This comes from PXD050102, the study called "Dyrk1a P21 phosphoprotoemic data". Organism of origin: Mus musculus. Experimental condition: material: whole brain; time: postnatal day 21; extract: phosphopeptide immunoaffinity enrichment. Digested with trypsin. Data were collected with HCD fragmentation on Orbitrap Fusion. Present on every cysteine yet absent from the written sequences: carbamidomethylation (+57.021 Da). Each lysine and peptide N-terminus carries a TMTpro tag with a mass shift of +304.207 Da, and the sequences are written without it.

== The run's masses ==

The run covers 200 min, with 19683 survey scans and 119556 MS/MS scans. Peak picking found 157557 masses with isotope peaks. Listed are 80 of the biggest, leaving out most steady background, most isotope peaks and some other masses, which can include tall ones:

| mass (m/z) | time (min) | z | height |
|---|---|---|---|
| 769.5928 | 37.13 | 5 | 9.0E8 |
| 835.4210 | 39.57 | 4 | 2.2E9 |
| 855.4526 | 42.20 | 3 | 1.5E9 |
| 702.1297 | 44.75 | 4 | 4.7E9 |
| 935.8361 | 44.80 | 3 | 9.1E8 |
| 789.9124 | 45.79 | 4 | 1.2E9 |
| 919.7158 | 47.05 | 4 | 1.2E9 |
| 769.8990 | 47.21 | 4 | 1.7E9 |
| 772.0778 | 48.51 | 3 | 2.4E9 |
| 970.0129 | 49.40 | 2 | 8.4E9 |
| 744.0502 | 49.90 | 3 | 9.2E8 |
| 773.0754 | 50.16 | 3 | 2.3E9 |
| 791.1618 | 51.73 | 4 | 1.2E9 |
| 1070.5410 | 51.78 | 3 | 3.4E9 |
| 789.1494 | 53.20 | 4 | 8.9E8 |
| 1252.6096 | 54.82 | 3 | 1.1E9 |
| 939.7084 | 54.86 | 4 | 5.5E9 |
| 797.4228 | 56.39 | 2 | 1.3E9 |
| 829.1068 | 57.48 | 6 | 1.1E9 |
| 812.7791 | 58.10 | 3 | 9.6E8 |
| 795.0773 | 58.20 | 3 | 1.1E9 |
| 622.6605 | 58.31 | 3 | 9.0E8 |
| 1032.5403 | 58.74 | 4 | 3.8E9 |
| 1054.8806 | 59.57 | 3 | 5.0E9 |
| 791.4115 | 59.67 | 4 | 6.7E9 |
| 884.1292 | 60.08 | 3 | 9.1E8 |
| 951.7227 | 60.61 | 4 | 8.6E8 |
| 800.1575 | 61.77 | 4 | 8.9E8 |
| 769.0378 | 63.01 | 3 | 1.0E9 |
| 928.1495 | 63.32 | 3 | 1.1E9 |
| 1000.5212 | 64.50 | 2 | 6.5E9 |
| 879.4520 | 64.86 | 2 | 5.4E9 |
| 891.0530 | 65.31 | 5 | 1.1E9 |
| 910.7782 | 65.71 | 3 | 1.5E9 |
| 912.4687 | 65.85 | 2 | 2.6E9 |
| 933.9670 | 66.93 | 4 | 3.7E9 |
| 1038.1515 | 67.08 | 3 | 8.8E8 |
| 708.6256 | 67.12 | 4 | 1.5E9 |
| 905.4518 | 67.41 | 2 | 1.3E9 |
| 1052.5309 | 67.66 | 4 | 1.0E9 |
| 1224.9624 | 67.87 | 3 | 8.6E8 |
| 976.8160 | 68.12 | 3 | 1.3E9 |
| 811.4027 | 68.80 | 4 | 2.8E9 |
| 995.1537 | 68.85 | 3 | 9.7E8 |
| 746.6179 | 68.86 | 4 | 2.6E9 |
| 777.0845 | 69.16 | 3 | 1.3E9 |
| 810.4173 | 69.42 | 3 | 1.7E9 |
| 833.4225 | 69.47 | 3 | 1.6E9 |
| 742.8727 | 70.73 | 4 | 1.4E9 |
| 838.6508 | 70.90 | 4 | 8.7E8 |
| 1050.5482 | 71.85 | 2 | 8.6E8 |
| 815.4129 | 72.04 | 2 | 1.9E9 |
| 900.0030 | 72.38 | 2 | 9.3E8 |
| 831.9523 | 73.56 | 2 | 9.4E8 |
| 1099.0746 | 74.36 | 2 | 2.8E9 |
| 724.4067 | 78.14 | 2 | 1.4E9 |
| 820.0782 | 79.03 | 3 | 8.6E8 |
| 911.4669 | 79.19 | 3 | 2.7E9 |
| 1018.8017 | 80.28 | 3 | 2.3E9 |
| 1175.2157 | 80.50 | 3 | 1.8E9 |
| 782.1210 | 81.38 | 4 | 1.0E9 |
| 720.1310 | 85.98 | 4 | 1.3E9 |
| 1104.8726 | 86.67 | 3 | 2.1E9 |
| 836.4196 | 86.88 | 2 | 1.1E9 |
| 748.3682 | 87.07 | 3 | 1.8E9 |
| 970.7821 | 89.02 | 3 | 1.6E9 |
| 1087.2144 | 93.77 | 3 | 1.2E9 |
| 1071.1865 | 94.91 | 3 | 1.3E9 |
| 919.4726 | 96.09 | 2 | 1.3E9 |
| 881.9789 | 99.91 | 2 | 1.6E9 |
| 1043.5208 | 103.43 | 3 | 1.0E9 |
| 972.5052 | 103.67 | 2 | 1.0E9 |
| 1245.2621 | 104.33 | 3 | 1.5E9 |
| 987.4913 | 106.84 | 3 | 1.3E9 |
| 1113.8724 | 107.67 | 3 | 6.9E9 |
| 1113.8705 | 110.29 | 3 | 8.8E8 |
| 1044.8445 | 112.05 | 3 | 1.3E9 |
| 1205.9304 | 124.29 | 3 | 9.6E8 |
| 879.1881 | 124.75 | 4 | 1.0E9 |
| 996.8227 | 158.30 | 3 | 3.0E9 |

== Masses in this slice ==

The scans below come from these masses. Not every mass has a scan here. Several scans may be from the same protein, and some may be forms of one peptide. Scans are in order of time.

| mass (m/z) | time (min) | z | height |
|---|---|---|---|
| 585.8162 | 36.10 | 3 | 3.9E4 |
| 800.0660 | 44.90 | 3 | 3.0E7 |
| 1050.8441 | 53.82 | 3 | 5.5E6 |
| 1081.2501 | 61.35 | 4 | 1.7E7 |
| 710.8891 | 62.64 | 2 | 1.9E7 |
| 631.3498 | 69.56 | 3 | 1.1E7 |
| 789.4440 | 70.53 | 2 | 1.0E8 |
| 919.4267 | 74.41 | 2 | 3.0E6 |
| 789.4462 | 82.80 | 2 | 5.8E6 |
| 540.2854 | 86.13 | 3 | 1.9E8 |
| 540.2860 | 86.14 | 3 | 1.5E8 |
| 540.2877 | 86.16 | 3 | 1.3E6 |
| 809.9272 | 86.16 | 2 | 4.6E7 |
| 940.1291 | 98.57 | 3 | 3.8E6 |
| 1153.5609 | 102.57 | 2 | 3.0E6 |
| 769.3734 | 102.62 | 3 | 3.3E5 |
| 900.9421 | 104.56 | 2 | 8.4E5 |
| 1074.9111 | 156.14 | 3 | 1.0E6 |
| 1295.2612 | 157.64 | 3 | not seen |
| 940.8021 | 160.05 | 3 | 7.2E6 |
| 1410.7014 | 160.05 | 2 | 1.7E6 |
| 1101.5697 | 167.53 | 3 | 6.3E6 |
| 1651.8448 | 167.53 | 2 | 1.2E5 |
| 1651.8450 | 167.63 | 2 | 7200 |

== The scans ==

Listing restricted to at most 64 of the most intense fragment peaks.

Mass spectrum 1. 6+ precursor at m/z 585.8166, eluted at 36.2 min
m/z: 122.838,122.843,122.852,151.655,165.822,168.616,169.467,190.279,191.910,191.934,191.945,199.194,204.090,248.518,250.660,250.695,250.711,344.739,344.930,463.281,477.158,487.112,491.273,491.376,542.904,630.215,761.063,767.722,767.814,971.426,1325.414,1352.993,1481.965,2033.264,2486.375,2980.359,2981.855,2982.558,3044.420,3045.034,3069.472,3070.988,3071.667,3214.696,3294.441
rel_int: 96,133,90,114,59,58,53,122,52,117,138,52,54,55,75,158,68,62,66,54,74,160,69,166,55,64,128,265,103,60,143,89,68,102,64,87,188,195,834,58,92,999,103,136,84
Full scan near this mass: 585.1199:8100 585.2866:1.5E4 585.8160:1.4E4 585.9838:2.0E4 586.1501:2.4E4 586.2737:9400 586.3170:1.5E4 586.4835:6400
Interpretation: none found

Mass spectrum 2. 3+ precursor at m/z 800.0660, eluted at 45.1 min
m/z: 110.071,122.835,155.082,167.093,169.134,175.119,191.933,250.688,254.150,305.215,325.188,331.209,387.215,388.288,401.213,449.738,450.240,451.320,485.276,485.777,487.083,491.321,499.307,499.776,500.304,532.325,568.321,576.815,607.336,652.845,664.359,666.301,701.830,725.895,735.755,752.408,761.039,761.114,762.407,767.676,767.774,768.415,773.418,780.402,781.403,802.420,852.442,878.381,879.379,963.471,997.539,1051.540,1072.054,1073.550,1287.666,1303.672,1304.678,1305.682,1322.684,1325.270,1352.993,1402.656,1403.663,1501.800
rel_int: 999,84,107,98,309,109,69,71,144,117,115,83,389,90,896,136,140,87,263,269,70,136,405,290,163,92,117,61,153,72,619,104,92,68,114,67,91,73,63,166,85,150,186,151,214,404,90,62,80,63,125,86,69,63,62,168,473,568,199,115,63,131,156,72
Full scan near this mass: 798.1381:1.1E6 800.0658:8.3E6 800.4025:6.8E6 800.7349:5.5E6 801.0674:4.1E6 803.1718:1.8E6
Interpretation: GSGTGHPVPGVAQAPDS(+79.97)PAGVR (confidence 90%)
Protein: Beta-1-syntrophin (Sntb1, Q99L88)
Assigned peaks: 110.071 (Imm-H); 175.119 (y_1); 254.150 (internal VPG); 305.215 (intact tag); 325.188 (internal PGVA); 331.209 (y_3); 401.213 (b_6^2); 449.738 (b_7^2); 450.240 (b_7^2 13C); 568.321 (y_6-H3PO4); 607.336 (b_4); 664.359 (b_5); 666.301 (y_6); 780.402 (y_8-H3PO4); 878.381 (y_8); 997.539 (b_8); 1303.672 (y_14-H3PO4)

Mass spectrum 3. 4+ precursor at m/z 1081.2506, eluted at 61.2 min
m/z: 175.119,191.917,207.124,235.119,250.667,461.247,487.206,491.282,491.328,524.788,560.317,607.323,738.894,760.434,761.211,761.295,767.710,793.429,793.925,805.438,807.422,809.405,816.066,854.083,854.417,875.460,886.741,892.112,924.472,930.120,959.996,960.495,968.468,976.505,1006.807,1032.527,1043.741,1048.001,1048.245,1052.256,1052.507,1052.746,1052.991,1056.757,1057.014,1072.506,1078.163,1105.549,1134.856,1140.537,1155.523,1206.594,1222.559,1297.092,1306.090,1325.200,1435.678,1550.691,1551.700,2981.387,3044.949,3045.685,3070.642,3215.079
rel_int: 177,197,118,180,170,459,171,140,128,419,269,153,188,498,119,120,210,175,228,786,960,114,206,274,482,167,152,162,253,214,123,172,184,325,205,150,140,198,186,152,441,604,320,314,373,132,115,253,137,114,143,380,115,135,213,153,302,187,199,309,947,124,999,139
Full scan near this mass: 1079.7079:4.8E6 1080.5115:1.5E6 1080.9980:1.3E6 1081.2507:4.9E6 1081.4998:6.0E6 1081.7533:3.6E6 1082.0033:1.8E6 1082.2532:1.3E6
Interpretation: TGGIGDSRPPSFHPHASGGS(+79.97)QENLDNDTETDSLVSAQR with an M+1 precursor (confidence 45%); else TGGIGDSRPPSFHPHAS(+79.97)GGSQENLDNDTETDSLVSAQR with an M+1 precursor (confidence 30%); else TGGIGDSRPPSFHPHASGGS(+79.97)QEN(+0.98)LDNDTETDSLVSAQR (confidence 5%); else anything else (confidence 20%)
Protein: Segment polarity protein dishevelled homolog DVL-3 (Dvl3, Q61062)
Assigned peaks for the first candidate: 175.119 (y_1); 461.247 (y_4); 524.788 (b_8^2); 560.317 (y_5); 738.894 (b_12^2); 760.434 (y_7); 805.438 (b_6); 807.422 (b_13^2); 875.460 (y_8); 886.741 (b_23^3); 924.472 (b_15^2); 959.996 (b_16^2); 960.495 (b_16^2 13C); 976.505 (y_9); 1105.549 (y_10); 1206.594 (y_11); 1435.678 (y_13); 1550.691 (y_14); 1551.700 (y_14 13C)

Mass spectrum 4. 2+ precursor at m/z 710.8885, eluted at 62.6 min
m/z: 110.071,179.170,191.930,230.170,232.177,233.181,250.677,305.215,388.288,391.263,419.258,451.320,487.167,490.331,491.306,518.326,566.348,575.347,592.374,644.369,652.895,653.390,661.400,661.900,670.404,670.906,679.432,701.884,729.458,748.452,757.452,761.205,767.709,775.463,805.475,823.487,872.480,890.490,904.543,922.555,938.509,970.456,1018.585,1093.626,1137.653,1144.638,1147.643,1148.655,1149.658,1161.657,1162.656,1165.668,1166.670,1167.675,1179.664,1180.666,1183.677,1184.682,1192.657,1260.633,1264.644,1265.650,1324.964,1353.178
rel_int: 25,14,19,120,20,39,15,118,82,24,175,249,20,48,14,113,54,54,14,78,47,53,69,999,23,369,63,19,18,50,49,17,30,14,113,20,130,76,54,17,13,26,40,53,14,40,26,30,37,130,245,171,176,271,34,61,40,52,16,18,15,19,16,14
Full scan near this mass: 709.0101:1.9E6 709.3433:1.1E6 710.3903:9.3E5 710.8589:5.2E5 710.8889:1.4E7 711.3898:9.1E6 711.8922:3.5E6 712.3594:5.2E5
Interpretation: NVGS(+79.97)LDK (confidence 90%)
Protein: Iron-sulfur cluster assembly enzyme ISCU (Iscu, Q9D7P6)
Assigned peaks: 305.215 (intact tag); 391.263 (a_1); 419.258 (b_1); 451.320 (y_1); 490.331 (a_2); 518.326 (b_2); 566.348 (y_2); 575.347 (b_3); 644.369 (b_4-H3PO4); 661.900 (precursor-H3PO4^2); 679.432 (y_3); 701.884 (precursor-H2O^2); 748.452 (y_4-H3PO4); 757.452 (b_5-H3PO4); 805.475 (y_5-H3PO4); 872.480 (b_6-H3PO4); 904.543 (y_6-H3PO4); 970.456 (b_6)

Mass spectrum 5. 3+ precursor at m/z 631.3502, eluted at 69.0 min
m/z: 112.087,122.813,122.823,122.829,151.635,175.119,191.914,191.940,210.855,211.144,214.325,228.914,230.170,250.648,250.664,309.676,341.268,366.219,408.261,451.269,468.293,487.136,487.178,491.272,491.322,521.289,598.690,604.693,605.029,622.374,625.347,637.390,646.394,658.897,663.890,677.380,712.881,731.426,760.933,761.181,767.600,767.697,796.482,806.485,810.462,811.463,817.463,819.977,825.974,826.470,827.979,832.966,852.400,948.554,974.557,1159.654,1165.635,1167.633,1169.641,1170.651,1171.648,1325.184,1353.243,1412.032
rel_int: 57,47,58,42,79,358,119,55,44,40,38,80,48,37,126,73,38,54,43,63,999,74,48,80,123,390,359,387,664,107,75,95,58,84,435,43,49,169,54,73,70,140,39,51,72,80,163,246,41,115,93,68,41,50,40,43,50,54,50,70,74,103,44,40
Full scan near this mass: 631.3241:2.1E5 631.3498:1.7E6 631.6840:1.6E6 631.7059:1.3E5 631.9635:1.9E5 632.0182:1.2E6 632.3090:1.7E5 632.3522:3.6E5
Interpretation: SEPLVSGIRT(+79.97)PPVR (confidence 98%)
Protein: Phosphatase and actin regulator 3 (Phactr3, Q8BYK5)
Assigned peaks: 112.087 (Imm-R-NH3); 175.119 (y_1); 211.144 (internal PL); 451.269 (y_4-NH3); 468.293 (y_4); 521.289 (b_2); 598.690 (precursor-H3PO4^3); 622.374 (b_9^2); 625.347 (precursor-H2O^3); 637.390 (y_12-H3PO4^2); 663.890 (b_10-H3PO4^2); 677.380 (y_12-H2O^2); 712.881 (b_10^2); 731.426 (b_4); 974.557 (b_7)

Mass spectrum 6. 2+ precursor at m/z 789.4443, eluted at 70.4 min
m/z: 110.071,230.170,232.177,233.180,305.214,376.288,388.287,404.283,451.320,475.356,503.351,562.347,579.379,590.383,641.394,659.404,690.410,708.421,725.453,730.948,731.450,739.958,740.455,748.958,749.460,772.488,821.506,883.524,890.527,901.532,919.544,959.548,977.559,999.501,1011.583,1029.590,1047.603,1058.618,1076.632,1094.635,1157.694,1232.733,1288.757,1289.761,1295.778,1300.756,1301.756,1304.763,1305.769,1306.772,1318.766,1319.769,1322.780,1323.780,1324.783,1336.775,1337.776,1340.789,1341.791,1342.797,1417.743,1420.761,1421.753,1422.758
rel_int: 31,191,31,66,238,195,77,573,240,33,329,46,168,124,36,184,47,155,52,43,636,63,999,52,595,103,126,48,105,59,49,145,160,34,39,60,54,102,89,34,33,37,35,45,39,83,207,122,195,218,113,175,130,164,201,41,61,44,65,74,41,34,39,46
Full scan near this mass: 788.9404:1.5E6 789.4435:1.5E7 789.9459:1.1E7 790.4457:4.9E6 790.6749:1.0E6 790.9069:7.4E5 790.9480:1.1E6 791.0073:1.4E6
Interpretation: VVSS(+79.97)IEQK (confidence 99%)
Protein: 14-3-3 protein zeta/delta (Ywhaz, P63101)
Assigned peaks: 305.214 (intact tag); 376.288 (a_1); 404.283 (b_1); 451.320 (y_1); 475.356 (a_2); 503.351 (b_2); 562.347 (y_2-NH3); 579.379 (y_2); 590.383 (b_3); 659.404 (b_4-H3PO4); 690.410 (y_3-H2O); 708.421 (y_3); 740.455 (precursor-H3PO4^2); 772.488 (b_5-H3PO4); 821.506 (y_4); 890.527 (y_5-H3PO4); 901.532 (b_6-H3PO4); 977.559 (y_6-H3PO4); 999.501 (b_6); 1029.590 (b_7-H3PO4); 1076.632 (y_7-H3PO4)

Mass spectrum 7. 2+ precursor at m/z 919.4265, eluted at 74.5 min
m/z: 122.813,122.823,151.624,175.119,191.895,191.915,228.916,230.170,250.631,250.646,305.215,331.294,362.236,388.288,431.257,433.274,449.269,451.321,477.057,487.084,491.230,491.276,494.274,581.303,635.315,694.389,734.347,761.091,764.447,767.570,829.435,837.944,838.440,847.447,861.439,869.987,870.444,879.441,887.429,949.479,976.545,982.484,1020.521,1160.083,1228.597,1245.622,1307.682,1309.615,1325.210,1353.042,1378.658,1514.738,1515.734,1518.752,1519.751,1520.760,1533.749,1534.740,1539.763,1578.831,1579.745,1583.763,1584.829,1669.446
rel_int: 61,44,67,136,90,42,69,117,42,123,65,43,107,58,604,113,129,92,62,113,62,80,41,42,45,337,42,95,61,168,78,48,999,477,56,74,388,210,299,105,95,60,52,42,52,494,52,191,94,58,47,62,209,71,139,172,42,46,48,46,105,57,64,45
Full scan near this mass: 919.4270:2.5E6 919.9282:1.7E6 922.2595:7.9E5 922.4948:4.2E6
Interpretation: GS(+79.97)PQAGM(+15.99)DLSFATR (confidence 90%)
Protein: Beta-1-syntrophin (Sntb1, Q99L88)
Assigned peaks: 175.119 (y_1); 305.215 (intact tag); 362.236 (b_1); 431.257 (b_2-H3PO4); 494.274 (y_4); 581.303 (y_5); 694.389 (y_6); 870.444 (precursor-H3PO4^2); 887.429 (precursor-CH4SO^2); 949.479 (y_9-CH4SO); 1245.622 (y_12-CH4SO); 1309.615 (y_12)

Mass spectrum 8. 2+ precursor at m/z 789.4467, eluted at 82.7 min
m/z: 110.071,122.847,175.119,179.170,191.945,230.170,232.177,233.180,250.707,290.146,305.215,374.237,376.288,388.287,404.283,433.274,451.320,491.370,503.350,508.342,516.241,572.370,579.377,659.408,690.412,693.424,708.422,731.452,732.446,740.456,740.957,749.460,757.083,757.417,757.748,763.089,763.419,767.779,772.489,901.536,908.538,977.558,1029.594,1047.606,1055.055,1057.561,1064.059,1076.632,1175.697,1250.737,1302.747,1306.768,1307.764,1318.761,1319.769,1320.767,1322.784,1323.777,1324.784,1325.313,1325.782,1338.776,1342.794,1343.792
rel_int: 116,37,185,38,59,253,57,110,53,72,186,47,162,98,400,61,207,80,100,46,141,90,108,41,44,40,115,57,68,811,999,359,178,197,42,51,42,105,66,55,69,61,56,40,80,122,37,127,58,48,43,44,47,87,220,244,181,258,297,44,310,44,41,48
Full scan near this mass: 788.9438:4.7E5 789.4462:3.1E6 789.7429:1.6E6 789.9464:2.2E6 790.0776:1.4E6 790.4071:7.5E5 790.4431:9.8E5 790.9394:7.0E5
The same precursor as scan 6, but 12 min later. A modification may sit on another residue here, which would move the fragments between the two sites. Recurring here: that scan's b_1, b_2, y_1, y_2 and y_3.
Interpretation: VVS(+79.97)SIEQK (confidence 98%)
Protein: 14-3-3 protein zeta/delta (Ywhaz, P63101)
Assigned peaks: 305.215 (intact tag); 376.288 (a_1); 404.283 (b_1); 451.320 (y_1); 503.350 (b_2); 572.370 (b_3-H3PO4); 579.377 (y_2); 659.408 (b_4-H3PO4); 690.412 (y_3-H2O); 708.422 (y_3); 740.456 (precursor-H3PO4^2); 740.957 (precursor-H3PO4^2 13C); 772.489 (b_5-H3PO4); 901.536 (b_6-H3PO4); 908.538 (y_5); 977.558 (y_6-H3PO4); 1029.594 (b_7-H3PO4); 1076.632 (y_7-H3PO4)

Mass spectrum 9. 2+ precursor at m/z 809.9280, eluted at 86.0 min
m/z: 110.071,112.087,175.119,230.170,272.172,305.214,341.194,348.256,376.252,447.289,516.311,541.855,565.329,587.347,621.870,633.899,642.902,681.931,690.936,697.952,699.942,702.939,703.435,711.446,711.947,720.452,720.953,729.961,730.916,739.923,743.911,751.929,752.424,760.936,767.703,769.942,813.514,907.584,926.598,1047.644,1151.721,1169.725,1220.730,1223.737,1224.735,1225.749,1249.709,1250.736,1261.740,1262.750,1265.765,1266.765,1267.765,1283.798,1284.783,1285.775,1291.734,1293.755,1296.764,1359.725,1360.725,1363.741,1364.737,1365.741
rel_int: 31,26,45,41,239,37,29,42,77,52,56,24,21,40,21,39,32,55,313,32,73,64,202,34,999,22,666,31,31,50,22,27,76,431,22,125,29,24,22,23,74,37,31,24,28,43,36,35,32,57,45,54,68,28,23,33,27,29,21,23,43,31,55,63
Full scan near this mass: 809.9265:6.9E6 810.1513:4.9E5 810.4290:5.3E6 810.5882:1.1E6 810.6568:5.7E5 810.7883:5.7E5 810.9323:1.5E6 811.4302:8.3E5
Interpretation: AAS(+79.97)ALLLRS(+79.97)PR (confidence 99%)
Protein: Iron-sulfur cluster assembly enzyme ISCU (Iscu, Q9D7P6)
Assigned peaks: 112.087 (Imm-R-NH3); 175.119 (y_1); 272.172 (y_2); 305.214 (intact tag); 341.194 (y_3-H3PO4); 348.256 (a_1); 376.252 (b_1); 447.289 (b_2); 516.311 (b_3-H3PO4); 541.855 (b_8-H3PO4^2); 587.347 (b_4-H3PO4); 760.936 (precursor-H3PO4^2); 813.514 (b_6-H3PO4); 907.584 (y_8-H3PO4); 926.598 (b_7-H3PO4); 1249.709 (b_9-H3PO4)

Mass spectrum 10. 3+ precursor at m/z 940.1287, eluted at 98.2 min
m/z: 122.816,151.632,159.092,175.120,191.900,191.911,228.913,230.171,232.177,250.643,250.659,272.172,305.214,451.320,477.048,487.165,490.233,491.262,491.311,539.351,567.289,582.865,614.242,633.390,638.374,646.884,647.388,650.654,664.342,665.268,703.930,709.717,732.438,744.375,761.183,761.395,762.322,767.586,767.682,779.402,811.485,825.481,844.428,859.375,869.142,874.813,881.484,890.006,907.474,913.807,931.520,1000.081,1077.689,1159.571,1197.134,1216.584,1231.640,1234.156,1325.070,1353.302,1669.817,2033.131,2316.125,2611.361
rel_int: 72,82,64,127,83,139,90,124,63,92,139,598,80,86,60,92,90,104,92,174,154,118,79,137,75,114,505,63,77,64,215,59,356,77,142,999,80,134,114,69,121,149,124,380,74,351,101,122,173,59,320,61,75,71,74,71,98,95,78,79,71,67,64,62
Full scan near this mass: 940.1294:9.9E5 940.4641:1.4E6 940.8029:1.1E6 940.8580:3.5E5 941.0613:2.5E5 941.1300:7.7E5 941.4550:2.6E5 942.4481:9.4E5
Interpretation: KGSPVSEIGWET(+79.97)PPPES(+79.97)PR (confidence 99%)
Protein: Beta-1-syntrophin (Sntb1, Q99L88)
Assigned peaks: 159.092 (Imm-W); 175.120 (y_1); 272.172 (y_2); 305.214 (intact tag); 539.351 (b_5^2); 567.289 (y_5-H3PO4); 582.865 (b_6^2); 647.388 (b_7^2); 664.342 (y_6-H3PO4); 665.268 (y_5); 703.930 (b_8^2); 732.438 (b_9^2); 761.395 (y_7-H3PO4); 762.322 (y_6); 825.481 (b_10^2); 859.375 (y_7); 881.484 (b_11-NH3^2); 890.006 (b_11^2); 907.474 (precursor-H3PO4^3); 931.520 (b_12-H3PO4^2); 1077.689 (b_5)

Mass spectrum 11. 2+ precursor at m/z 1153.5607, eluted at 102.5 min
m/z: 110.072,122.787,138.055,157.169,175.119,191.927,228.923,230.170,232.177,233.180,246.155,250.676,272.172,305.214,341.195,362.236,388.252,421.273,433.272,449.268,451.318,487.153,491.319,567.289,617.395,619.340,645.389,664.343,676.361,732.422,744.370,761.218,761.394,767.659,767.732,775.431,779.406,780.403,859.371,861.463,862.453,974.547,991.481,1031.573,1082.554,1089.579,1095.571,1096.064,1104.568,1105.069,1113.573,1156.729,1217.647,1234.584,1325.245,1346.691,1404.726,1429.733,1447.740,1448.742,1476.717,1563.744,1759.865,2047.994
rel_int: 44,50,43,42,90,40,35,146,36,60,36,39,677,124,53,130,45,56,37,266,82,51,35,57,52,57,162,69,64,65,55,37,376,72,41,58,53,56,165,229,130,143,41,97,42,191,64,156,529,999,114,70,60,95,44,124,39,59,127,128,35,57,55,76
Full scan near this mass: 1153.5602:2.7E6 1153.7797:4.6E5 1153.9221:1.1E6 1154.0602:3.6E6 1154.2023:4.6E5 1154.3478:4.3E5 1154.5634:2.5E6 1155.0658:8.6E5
Against scan 10, the neutral mass is about 512.26 Da lighter. Shared peaks include that scan's y_1, y_2 and y_7.
Interpretation: GSPVSEIGWETPPPES(+79.97)PR (confidence 99%)
Protein: Beta-1-syntrophin (Sntb1, Q99L88)
Assigned peaks: 175.119 (y_1); 272.172 (y_2); 305.214 (intact tag); 341.195 (y_3-H3PO4); 362.236 (b_1); 421.273 (a_2); 449.268 (b_2); 567.289 (y_5-H3PO4); 617.395 (a_4); 645.389 (b_4); 664.343 (y_6-H3PO4); 732.422 (b_5); 761.394 (y_7-H3PO4); 859.371 (y_7); 861.463 (b_6); 974.547 (b_7); 991.481 (y_9-H3PO4); 1031.573 (b_8); 1104.568 (precursor-H3PO4^2); 1105.069 (precursor-H3PO4^2 13C); 1217.647 (b_9); 1234.584 (y_11-H3PO4); 1346.691 (b_10); 1429.733 (b_11-H2O); 1447.740 (b_11); 1448.742 (b_11 13C); 1476.717 (y_13-H3PO4); 1563.744 (y_14-H3PO4); 1759.865 (y_16-H3PO4)

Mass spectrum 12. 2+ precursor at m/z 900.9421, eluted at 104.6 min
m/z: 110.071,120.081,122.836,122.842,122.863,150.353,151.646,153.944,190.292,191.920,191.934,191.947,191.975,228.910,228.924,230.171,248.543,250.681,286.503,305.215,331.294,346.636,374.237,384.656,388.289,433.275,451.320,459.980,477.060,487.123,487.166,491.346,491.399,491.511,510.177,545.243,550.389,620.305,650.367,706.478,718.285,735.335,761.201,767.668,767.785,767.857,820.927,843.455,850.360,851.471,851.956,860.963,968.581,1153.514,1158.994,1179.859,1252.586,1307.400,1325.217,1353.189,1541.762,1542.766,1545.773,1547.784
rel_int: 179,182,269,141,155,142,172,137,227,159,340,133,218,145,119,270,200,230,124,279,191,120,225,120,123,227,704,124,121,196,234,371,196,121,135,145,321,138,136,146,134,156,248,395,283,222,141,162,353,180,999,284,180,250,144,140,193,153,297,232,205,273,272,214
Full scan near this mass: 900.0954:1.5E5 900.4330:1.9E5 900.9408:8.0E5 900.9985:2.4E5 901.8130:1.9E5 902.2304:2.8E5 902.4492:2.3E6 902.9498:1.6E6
Interpretation: S(+79.97)MDDDFGVVK (confidence 95%)
Protein: Segment polarity protein dishevelled homolog DVL-3 (Dvl3, Q61062)
Assigned peaks: 120.081 (Imm-F); 305.215 (intact tag); 451.320 (y_1); 550.389 (y_2); 620.305 (b_3-H3PO4); 706.478 (y_4); 718.285 (b_3); 735.335 (b_4-H3PO4); 850.360 (b_5-H3PO4); 851.956 (precursor-H3PO4^2); 968.581 (y_6); 1153.514 (b_8-H3PO4); 1252.586 (b_9-H3PO4)

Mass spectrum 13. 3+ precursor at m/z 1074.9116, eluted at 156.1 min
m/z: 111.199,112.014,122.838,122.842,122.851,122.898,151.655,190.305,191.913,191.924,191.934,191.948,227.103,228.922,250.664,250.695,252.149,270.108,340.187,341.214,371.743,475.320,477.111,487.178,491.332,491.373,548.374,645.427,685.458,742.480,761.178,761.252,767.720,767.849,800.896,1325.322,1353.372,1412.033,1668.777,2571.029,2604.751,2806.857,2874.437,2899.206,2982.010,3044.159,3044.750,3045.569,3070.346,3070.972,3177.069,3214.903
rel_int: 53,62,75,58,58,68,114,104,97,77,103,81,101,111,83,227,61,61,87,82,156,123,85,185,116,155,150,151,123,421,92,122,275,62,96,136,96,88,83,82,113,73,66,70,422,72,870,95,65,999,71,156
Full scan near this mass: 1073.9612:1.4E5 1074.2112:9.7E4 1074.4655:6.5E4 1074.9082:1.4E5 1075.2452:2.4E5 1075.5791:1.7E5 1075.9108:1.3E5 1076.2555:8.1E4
Interpretation: GIPLPTGDTS(+79.97)PEPELLPGDPLPPPK (confidence 35%); else GIPLPT(+79.97)GDTSPEPELLPGDPLPPPK (confidence 15%); else GIPLPTGDT(+79.97)SPEPELLPGDPLPPPK (confidence 10%); else anything else (confidence 40%)
Protein: Eukaryotic translation initiation factor 3 subunit G (Eif3g, Q9Z1D1), if the peptide is right
Assigned peaks for the first candidate: 371.743 (y_4^2); 475.320 (b_2); 548.374 (y_2); 645.427 (y_3); 685.458 (b_4); 742.480 (y_4)

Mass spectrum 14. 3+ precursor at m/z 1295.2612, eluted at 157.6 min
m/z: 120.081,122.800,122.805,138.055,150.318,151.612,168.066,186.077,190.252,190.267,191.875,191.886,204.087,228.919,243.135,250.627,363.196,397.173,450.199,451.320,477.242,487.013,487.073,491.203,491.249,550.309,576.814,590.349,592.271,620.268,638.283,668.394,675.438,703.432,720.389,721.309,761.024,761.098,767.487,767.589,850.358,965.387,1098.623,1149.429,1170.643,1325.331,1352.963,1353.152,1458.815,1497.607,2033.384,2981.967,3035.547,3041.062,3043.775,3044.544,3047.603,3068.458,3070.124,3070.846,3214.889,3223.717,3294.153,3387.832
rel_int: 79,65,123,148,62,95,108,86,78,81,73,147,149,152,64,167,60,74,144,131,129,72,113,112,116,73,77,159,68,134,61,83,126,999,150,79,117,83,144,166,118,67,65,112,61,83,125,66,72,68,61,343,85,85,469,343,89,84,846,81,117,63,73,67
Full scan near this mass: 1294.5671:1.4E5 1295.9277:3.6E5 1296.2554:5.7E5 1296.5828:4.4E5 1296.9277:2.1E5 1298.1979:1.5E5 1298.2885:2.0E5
Interpretation: DLGLPPDSAS(+79.97)TVLSSELESSSFIDSDEEDNTSR (confidence 45%); else DLGLPPDSAST(+79.97)VLSSELESSSFIDSDEEDNTSR (confidence 20%); else DLGLPPDS(+79.97)ASTVLSSELESSSFIDSDEEDNTSR (confidence 15%); else DLGLPPDSASTVLSSELESSSFIDS(+79.97)DEEDNTSR (confidence 5%); else anything else (confidence 15%)
Protein: Segment polarity protein dishevelled homolog DVL-1 (Dvl1, P51141), if the peptide is right
Assigned peaks for the first candidate: 120.081 (Imm-F); 363.196 (y_3); 397.173 (internal PPDS); 477.242 (y_4); 590.349 (b_3); 592.271 (y_5); 675.438 (a_4); 703.432 (b_4); 721.309 (y_6); 850.358 (y_7); 965.387 (y_8); 1149.429 (y_10-H2O); 1170.643 (b_9); 1497.607 (y_13-NH3)

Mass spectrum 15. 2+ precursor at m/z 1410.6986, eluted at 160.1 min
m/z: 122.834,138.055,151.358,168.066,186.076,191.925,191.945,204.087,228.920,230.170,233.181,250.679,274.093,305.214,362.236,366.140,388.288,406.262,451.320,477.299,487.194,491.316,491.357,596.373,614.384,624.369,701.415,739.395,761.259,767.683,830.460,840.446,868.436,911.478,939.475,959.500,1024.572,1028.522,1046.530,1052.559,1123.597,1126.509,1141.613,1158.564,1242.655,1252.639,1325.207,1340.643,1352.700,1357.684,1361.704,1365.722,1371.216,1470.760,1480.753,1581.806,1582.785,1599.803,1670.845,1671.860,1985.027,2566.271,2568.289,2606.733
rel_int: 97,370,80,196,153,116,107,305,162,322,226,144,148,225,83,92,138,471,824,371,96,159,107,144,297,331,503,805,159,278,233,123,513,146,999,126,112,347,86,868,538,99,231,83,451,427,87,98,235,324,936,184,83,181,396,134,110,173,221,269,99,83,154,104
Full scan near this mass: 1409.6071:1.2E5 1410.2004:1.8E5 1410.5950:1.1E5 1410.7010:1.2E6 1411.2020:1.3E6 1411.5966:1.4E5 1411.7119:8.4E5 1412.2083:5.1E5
Interpretation: TAFDEAIAELDTLS(+79.97)EESYK (confidence 99%)
Protein: 14-3-3 protein zeta/delta (Ywhaz, P63101)
Assigned peaks: 305.214 (intact tag); 406.262 (b_1); 451.320 (y_1); 477.299 (b_2); 596.373 (a_3); 614.384 (y_2); 624.369 (b_3); 701.415 (y_3); 739.395 (b_4); 830.460 (y_4); 840.446 (a_5); 868.436 (b_5); 911.478 (a_6); 939.475 (b_6); 959.500 (y_5); 1028.522 (y_6-H3PO4); 1052.559 (b_7); 1123.597 (b_8); 1126.509 (y_6); 1141.613 (y_7-H3PO4); 1242.655 (y_8-H3PO4); 1252.639 (b_9); 1340.643 (y_8); 1357.684 (y_9-H3PO4); 1361.704 (precursor-H3PO4^2); 1365.722 (b_10); 1470.760 (y_10-H3PO4); 1480.753 (b_11); 1581.806 (b_12); 1599.803 (y_11-H3PO4); 1670.845 (y_12-H3PO4); 1671.860 (y_12-H3PO4 13C)

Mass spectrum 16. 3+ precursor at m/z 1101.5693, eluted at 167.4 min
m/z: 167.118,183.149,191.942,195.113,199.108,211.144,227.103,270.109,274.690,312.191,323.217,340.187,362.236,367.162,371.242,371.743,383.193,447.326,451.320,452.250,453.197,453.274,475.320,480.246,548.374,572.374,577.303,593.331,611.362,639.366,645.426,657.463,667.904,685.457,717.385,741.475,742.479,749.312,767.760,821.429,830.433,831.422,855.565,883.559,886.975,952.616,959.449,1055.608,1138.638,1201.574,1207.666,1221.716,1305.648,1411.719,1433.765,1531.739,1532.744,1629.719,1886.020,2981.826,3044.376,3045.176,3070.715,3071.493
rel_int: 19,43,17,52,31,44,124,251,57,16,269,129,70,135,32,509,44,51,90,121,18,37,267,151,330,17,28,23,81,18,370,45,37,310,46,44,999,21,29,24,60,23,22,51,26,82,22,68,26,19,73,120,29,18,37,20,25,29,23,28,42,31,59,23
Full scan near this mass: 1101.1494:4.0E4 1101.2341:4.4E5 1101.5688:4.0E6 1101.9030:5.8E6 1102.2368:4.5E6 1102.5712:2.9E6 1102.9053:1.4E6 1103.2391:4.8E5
Interpretation: GIPLPTGDT(+79.97)S(+79.97)PEPELLPGDPLPPPK (confidence 99%)
Protein: Eukaryotic translation initiation factor 3 subunit G (Eif3g, Q9Z1D1)
Assigned peaks: 167.118 (internal PP-CO); 183.149 (internal IP-CO); 195.113 (internal PP); 199.108 (internal PT); 211.144 (internal IP); 227.103 (internal PE); 270.109 (internal PGD); 274.690 (y_2^2); 312.191 (internal LPT); 323.217 (y_3^2); 340.187 (internal PEL); 362.236 (b_1); 367.162 (internal PGDP); 371.743 (y_4^2); 383.193 (internal LPGD); 447.326 (a_2); 451.320 (y_1); 453.197 (internal PEPE); 453.274 (internal PELL); 475.320 (b_2); 480.246 (internal PGDPL); 548.374 (y_2); 572.374 (b_3); 577.303 (internal PGDPLP); 611.362 (y_9^2); 645.426 (y_3); 657.463 (a_4); 667.904 (y_10^2); 685.457 (b_4); 742.479 (y_4); 855.565 (y_5); 883.559 (b_6); 952.616 (y_6); 1055.608 (b_8); 1138.638 (b_9-H3PO4); 1201.574 (y_19-H2O^2); 1221.716 (y_9); 1305.648 (b_10-H3PO4); 1531.739 (b_12-H3PO4); 1532.744 (b_12-H3PO4 13C); 1629.719 (b_12)

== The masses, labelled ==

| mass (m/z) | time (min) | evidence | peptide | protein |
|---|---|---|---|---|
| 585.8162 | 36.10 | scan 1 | unlabelled | - |
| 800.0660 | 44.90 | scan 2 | GSGTGHPVPGVAQAPDS(+79.97)PAGVR | Sntb1 |
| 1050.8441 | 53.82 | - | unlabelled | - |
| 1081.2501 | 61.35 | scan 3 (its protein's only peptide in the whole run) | TGGIGDSRPPSFHPHASGGS(+79.97)QENLDNDTETDSLVSAQR with an M+1 precursor (modification uncertain) | Dvl3 (rests on one peptide) |
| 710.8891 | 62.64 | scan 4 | NVGS(+79.97)LDK | Iscu |
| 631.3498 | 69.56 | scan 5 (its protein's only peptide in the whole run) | SEPLVSGIRT(+79.97)PPVR | Phactr3 (rests on one peptide) |
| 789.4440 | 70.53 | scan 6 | VVSS(+79.97)IEQK | Ywhaz |
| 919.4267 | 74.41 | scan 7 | GS(+79.97)PQAGM(+15.99)DLSFATR | Sntb1 |
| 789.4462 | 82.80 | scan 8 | VVS(+79.97)SIEQK | Ywhaz |
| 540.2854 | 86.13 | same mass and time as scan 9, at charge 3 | AAS(+79.97)ALLLRS(+79.97)PR | Iscu |
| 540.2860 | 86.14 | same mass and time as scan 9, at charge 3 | AAS(+79.97)ALLLRS(+79.97)PR | Iscu |
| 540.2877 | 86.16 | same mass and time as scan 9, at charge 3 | AAS(+79.97)ALLLRS(+79.97)PR | Iscu |
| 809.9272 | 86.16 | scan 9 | AAS(+79.97)ALLLRS(+79.97)PR | Iscu |
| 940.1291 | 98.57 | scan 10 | KGSPVSEIGWET(+79.97)PPPES(+79.97)PR | Sntb1 |
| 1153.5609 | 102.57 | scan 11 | GSPVSEIGWETPPPES(+79.97)PR | Sntb1 |
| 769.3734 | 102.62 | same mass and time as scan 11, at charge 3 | GSPVSEIGWETPPPES(+79.97)PR | Sntb1 |
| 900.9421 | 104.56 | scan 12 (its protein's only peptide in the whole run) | S(+79.97)MDDDFGVVK | Dvl3 (rests on one peptide) |
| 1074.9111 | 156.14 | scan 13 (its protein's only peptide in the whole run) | GIPLPTGDTS(+79.97)PEPELLPGDPLPPPK (only a guess) | Eif3g, if the peptide is right (rests on one peptide) |
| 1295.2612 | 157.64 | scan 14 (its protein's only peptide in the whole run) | DLGLPPDSAS(+79.97)TVLSSELESSSFIDSDEEDNTSR (only a guess) | Dvl1, if the peptide is right (rests on one peptide) |
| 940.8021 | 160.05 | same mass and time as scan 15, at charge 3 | TAFDEAIAELDTLS(+79.97)EESYK | Ywhaz |
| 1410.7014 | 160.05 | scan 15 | TAFDEAIAELDTLS(+79.97)EESYK | Ywhaz |
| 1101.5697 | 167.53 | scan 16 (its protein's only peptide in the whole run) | GIPLPTGDT(+79.97)S(+79.97)PEPELLPGDPLPPPK | Eif3g (rests on one peptide) |
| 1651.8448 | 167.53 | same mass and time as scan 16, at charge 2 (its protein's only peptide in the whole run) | GIPLPTGDT(+79.97)S(+79.97)PEPELLPGDPLPPPK | Eif3g (rests on one peptide) |
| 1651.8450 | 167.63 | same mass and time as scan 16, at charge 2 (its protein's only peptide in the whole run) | GIPLPTGDT(+79.97)S(+79.97)PEPELLPGDPLPPPK | Eif3g (rests on one peptide) |

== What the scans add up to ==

- Scans 2, 7, 10 and 11: 4 peptides of Beta-1-syntrophin (Sntb1, Q99L88). These scans cover residues 70-91, 202-220 and 387-400 of its 537 residues.
- Scans 3 and 12: 2 peptides of Segment polarity protein dishevelled homolog DVL-3 (Dvl3, Q61062). These scans cover residues 48-57 and 106-143 of its 716 residues.
- Scans 4 and 9: 2 peptides of Iron-sulfur cluster assembly enzyme ISCU (Iscu, Q9D7P6). These scans cover residues 13-23 and 49-55 of its 168 residues.
- Scans 6, 8 and 15: 2 peptides of 14-3-3 protein zeta/delta (Ywhaz, P63101). These scans cover residues 61-68 and 194-212 of its 245 residues.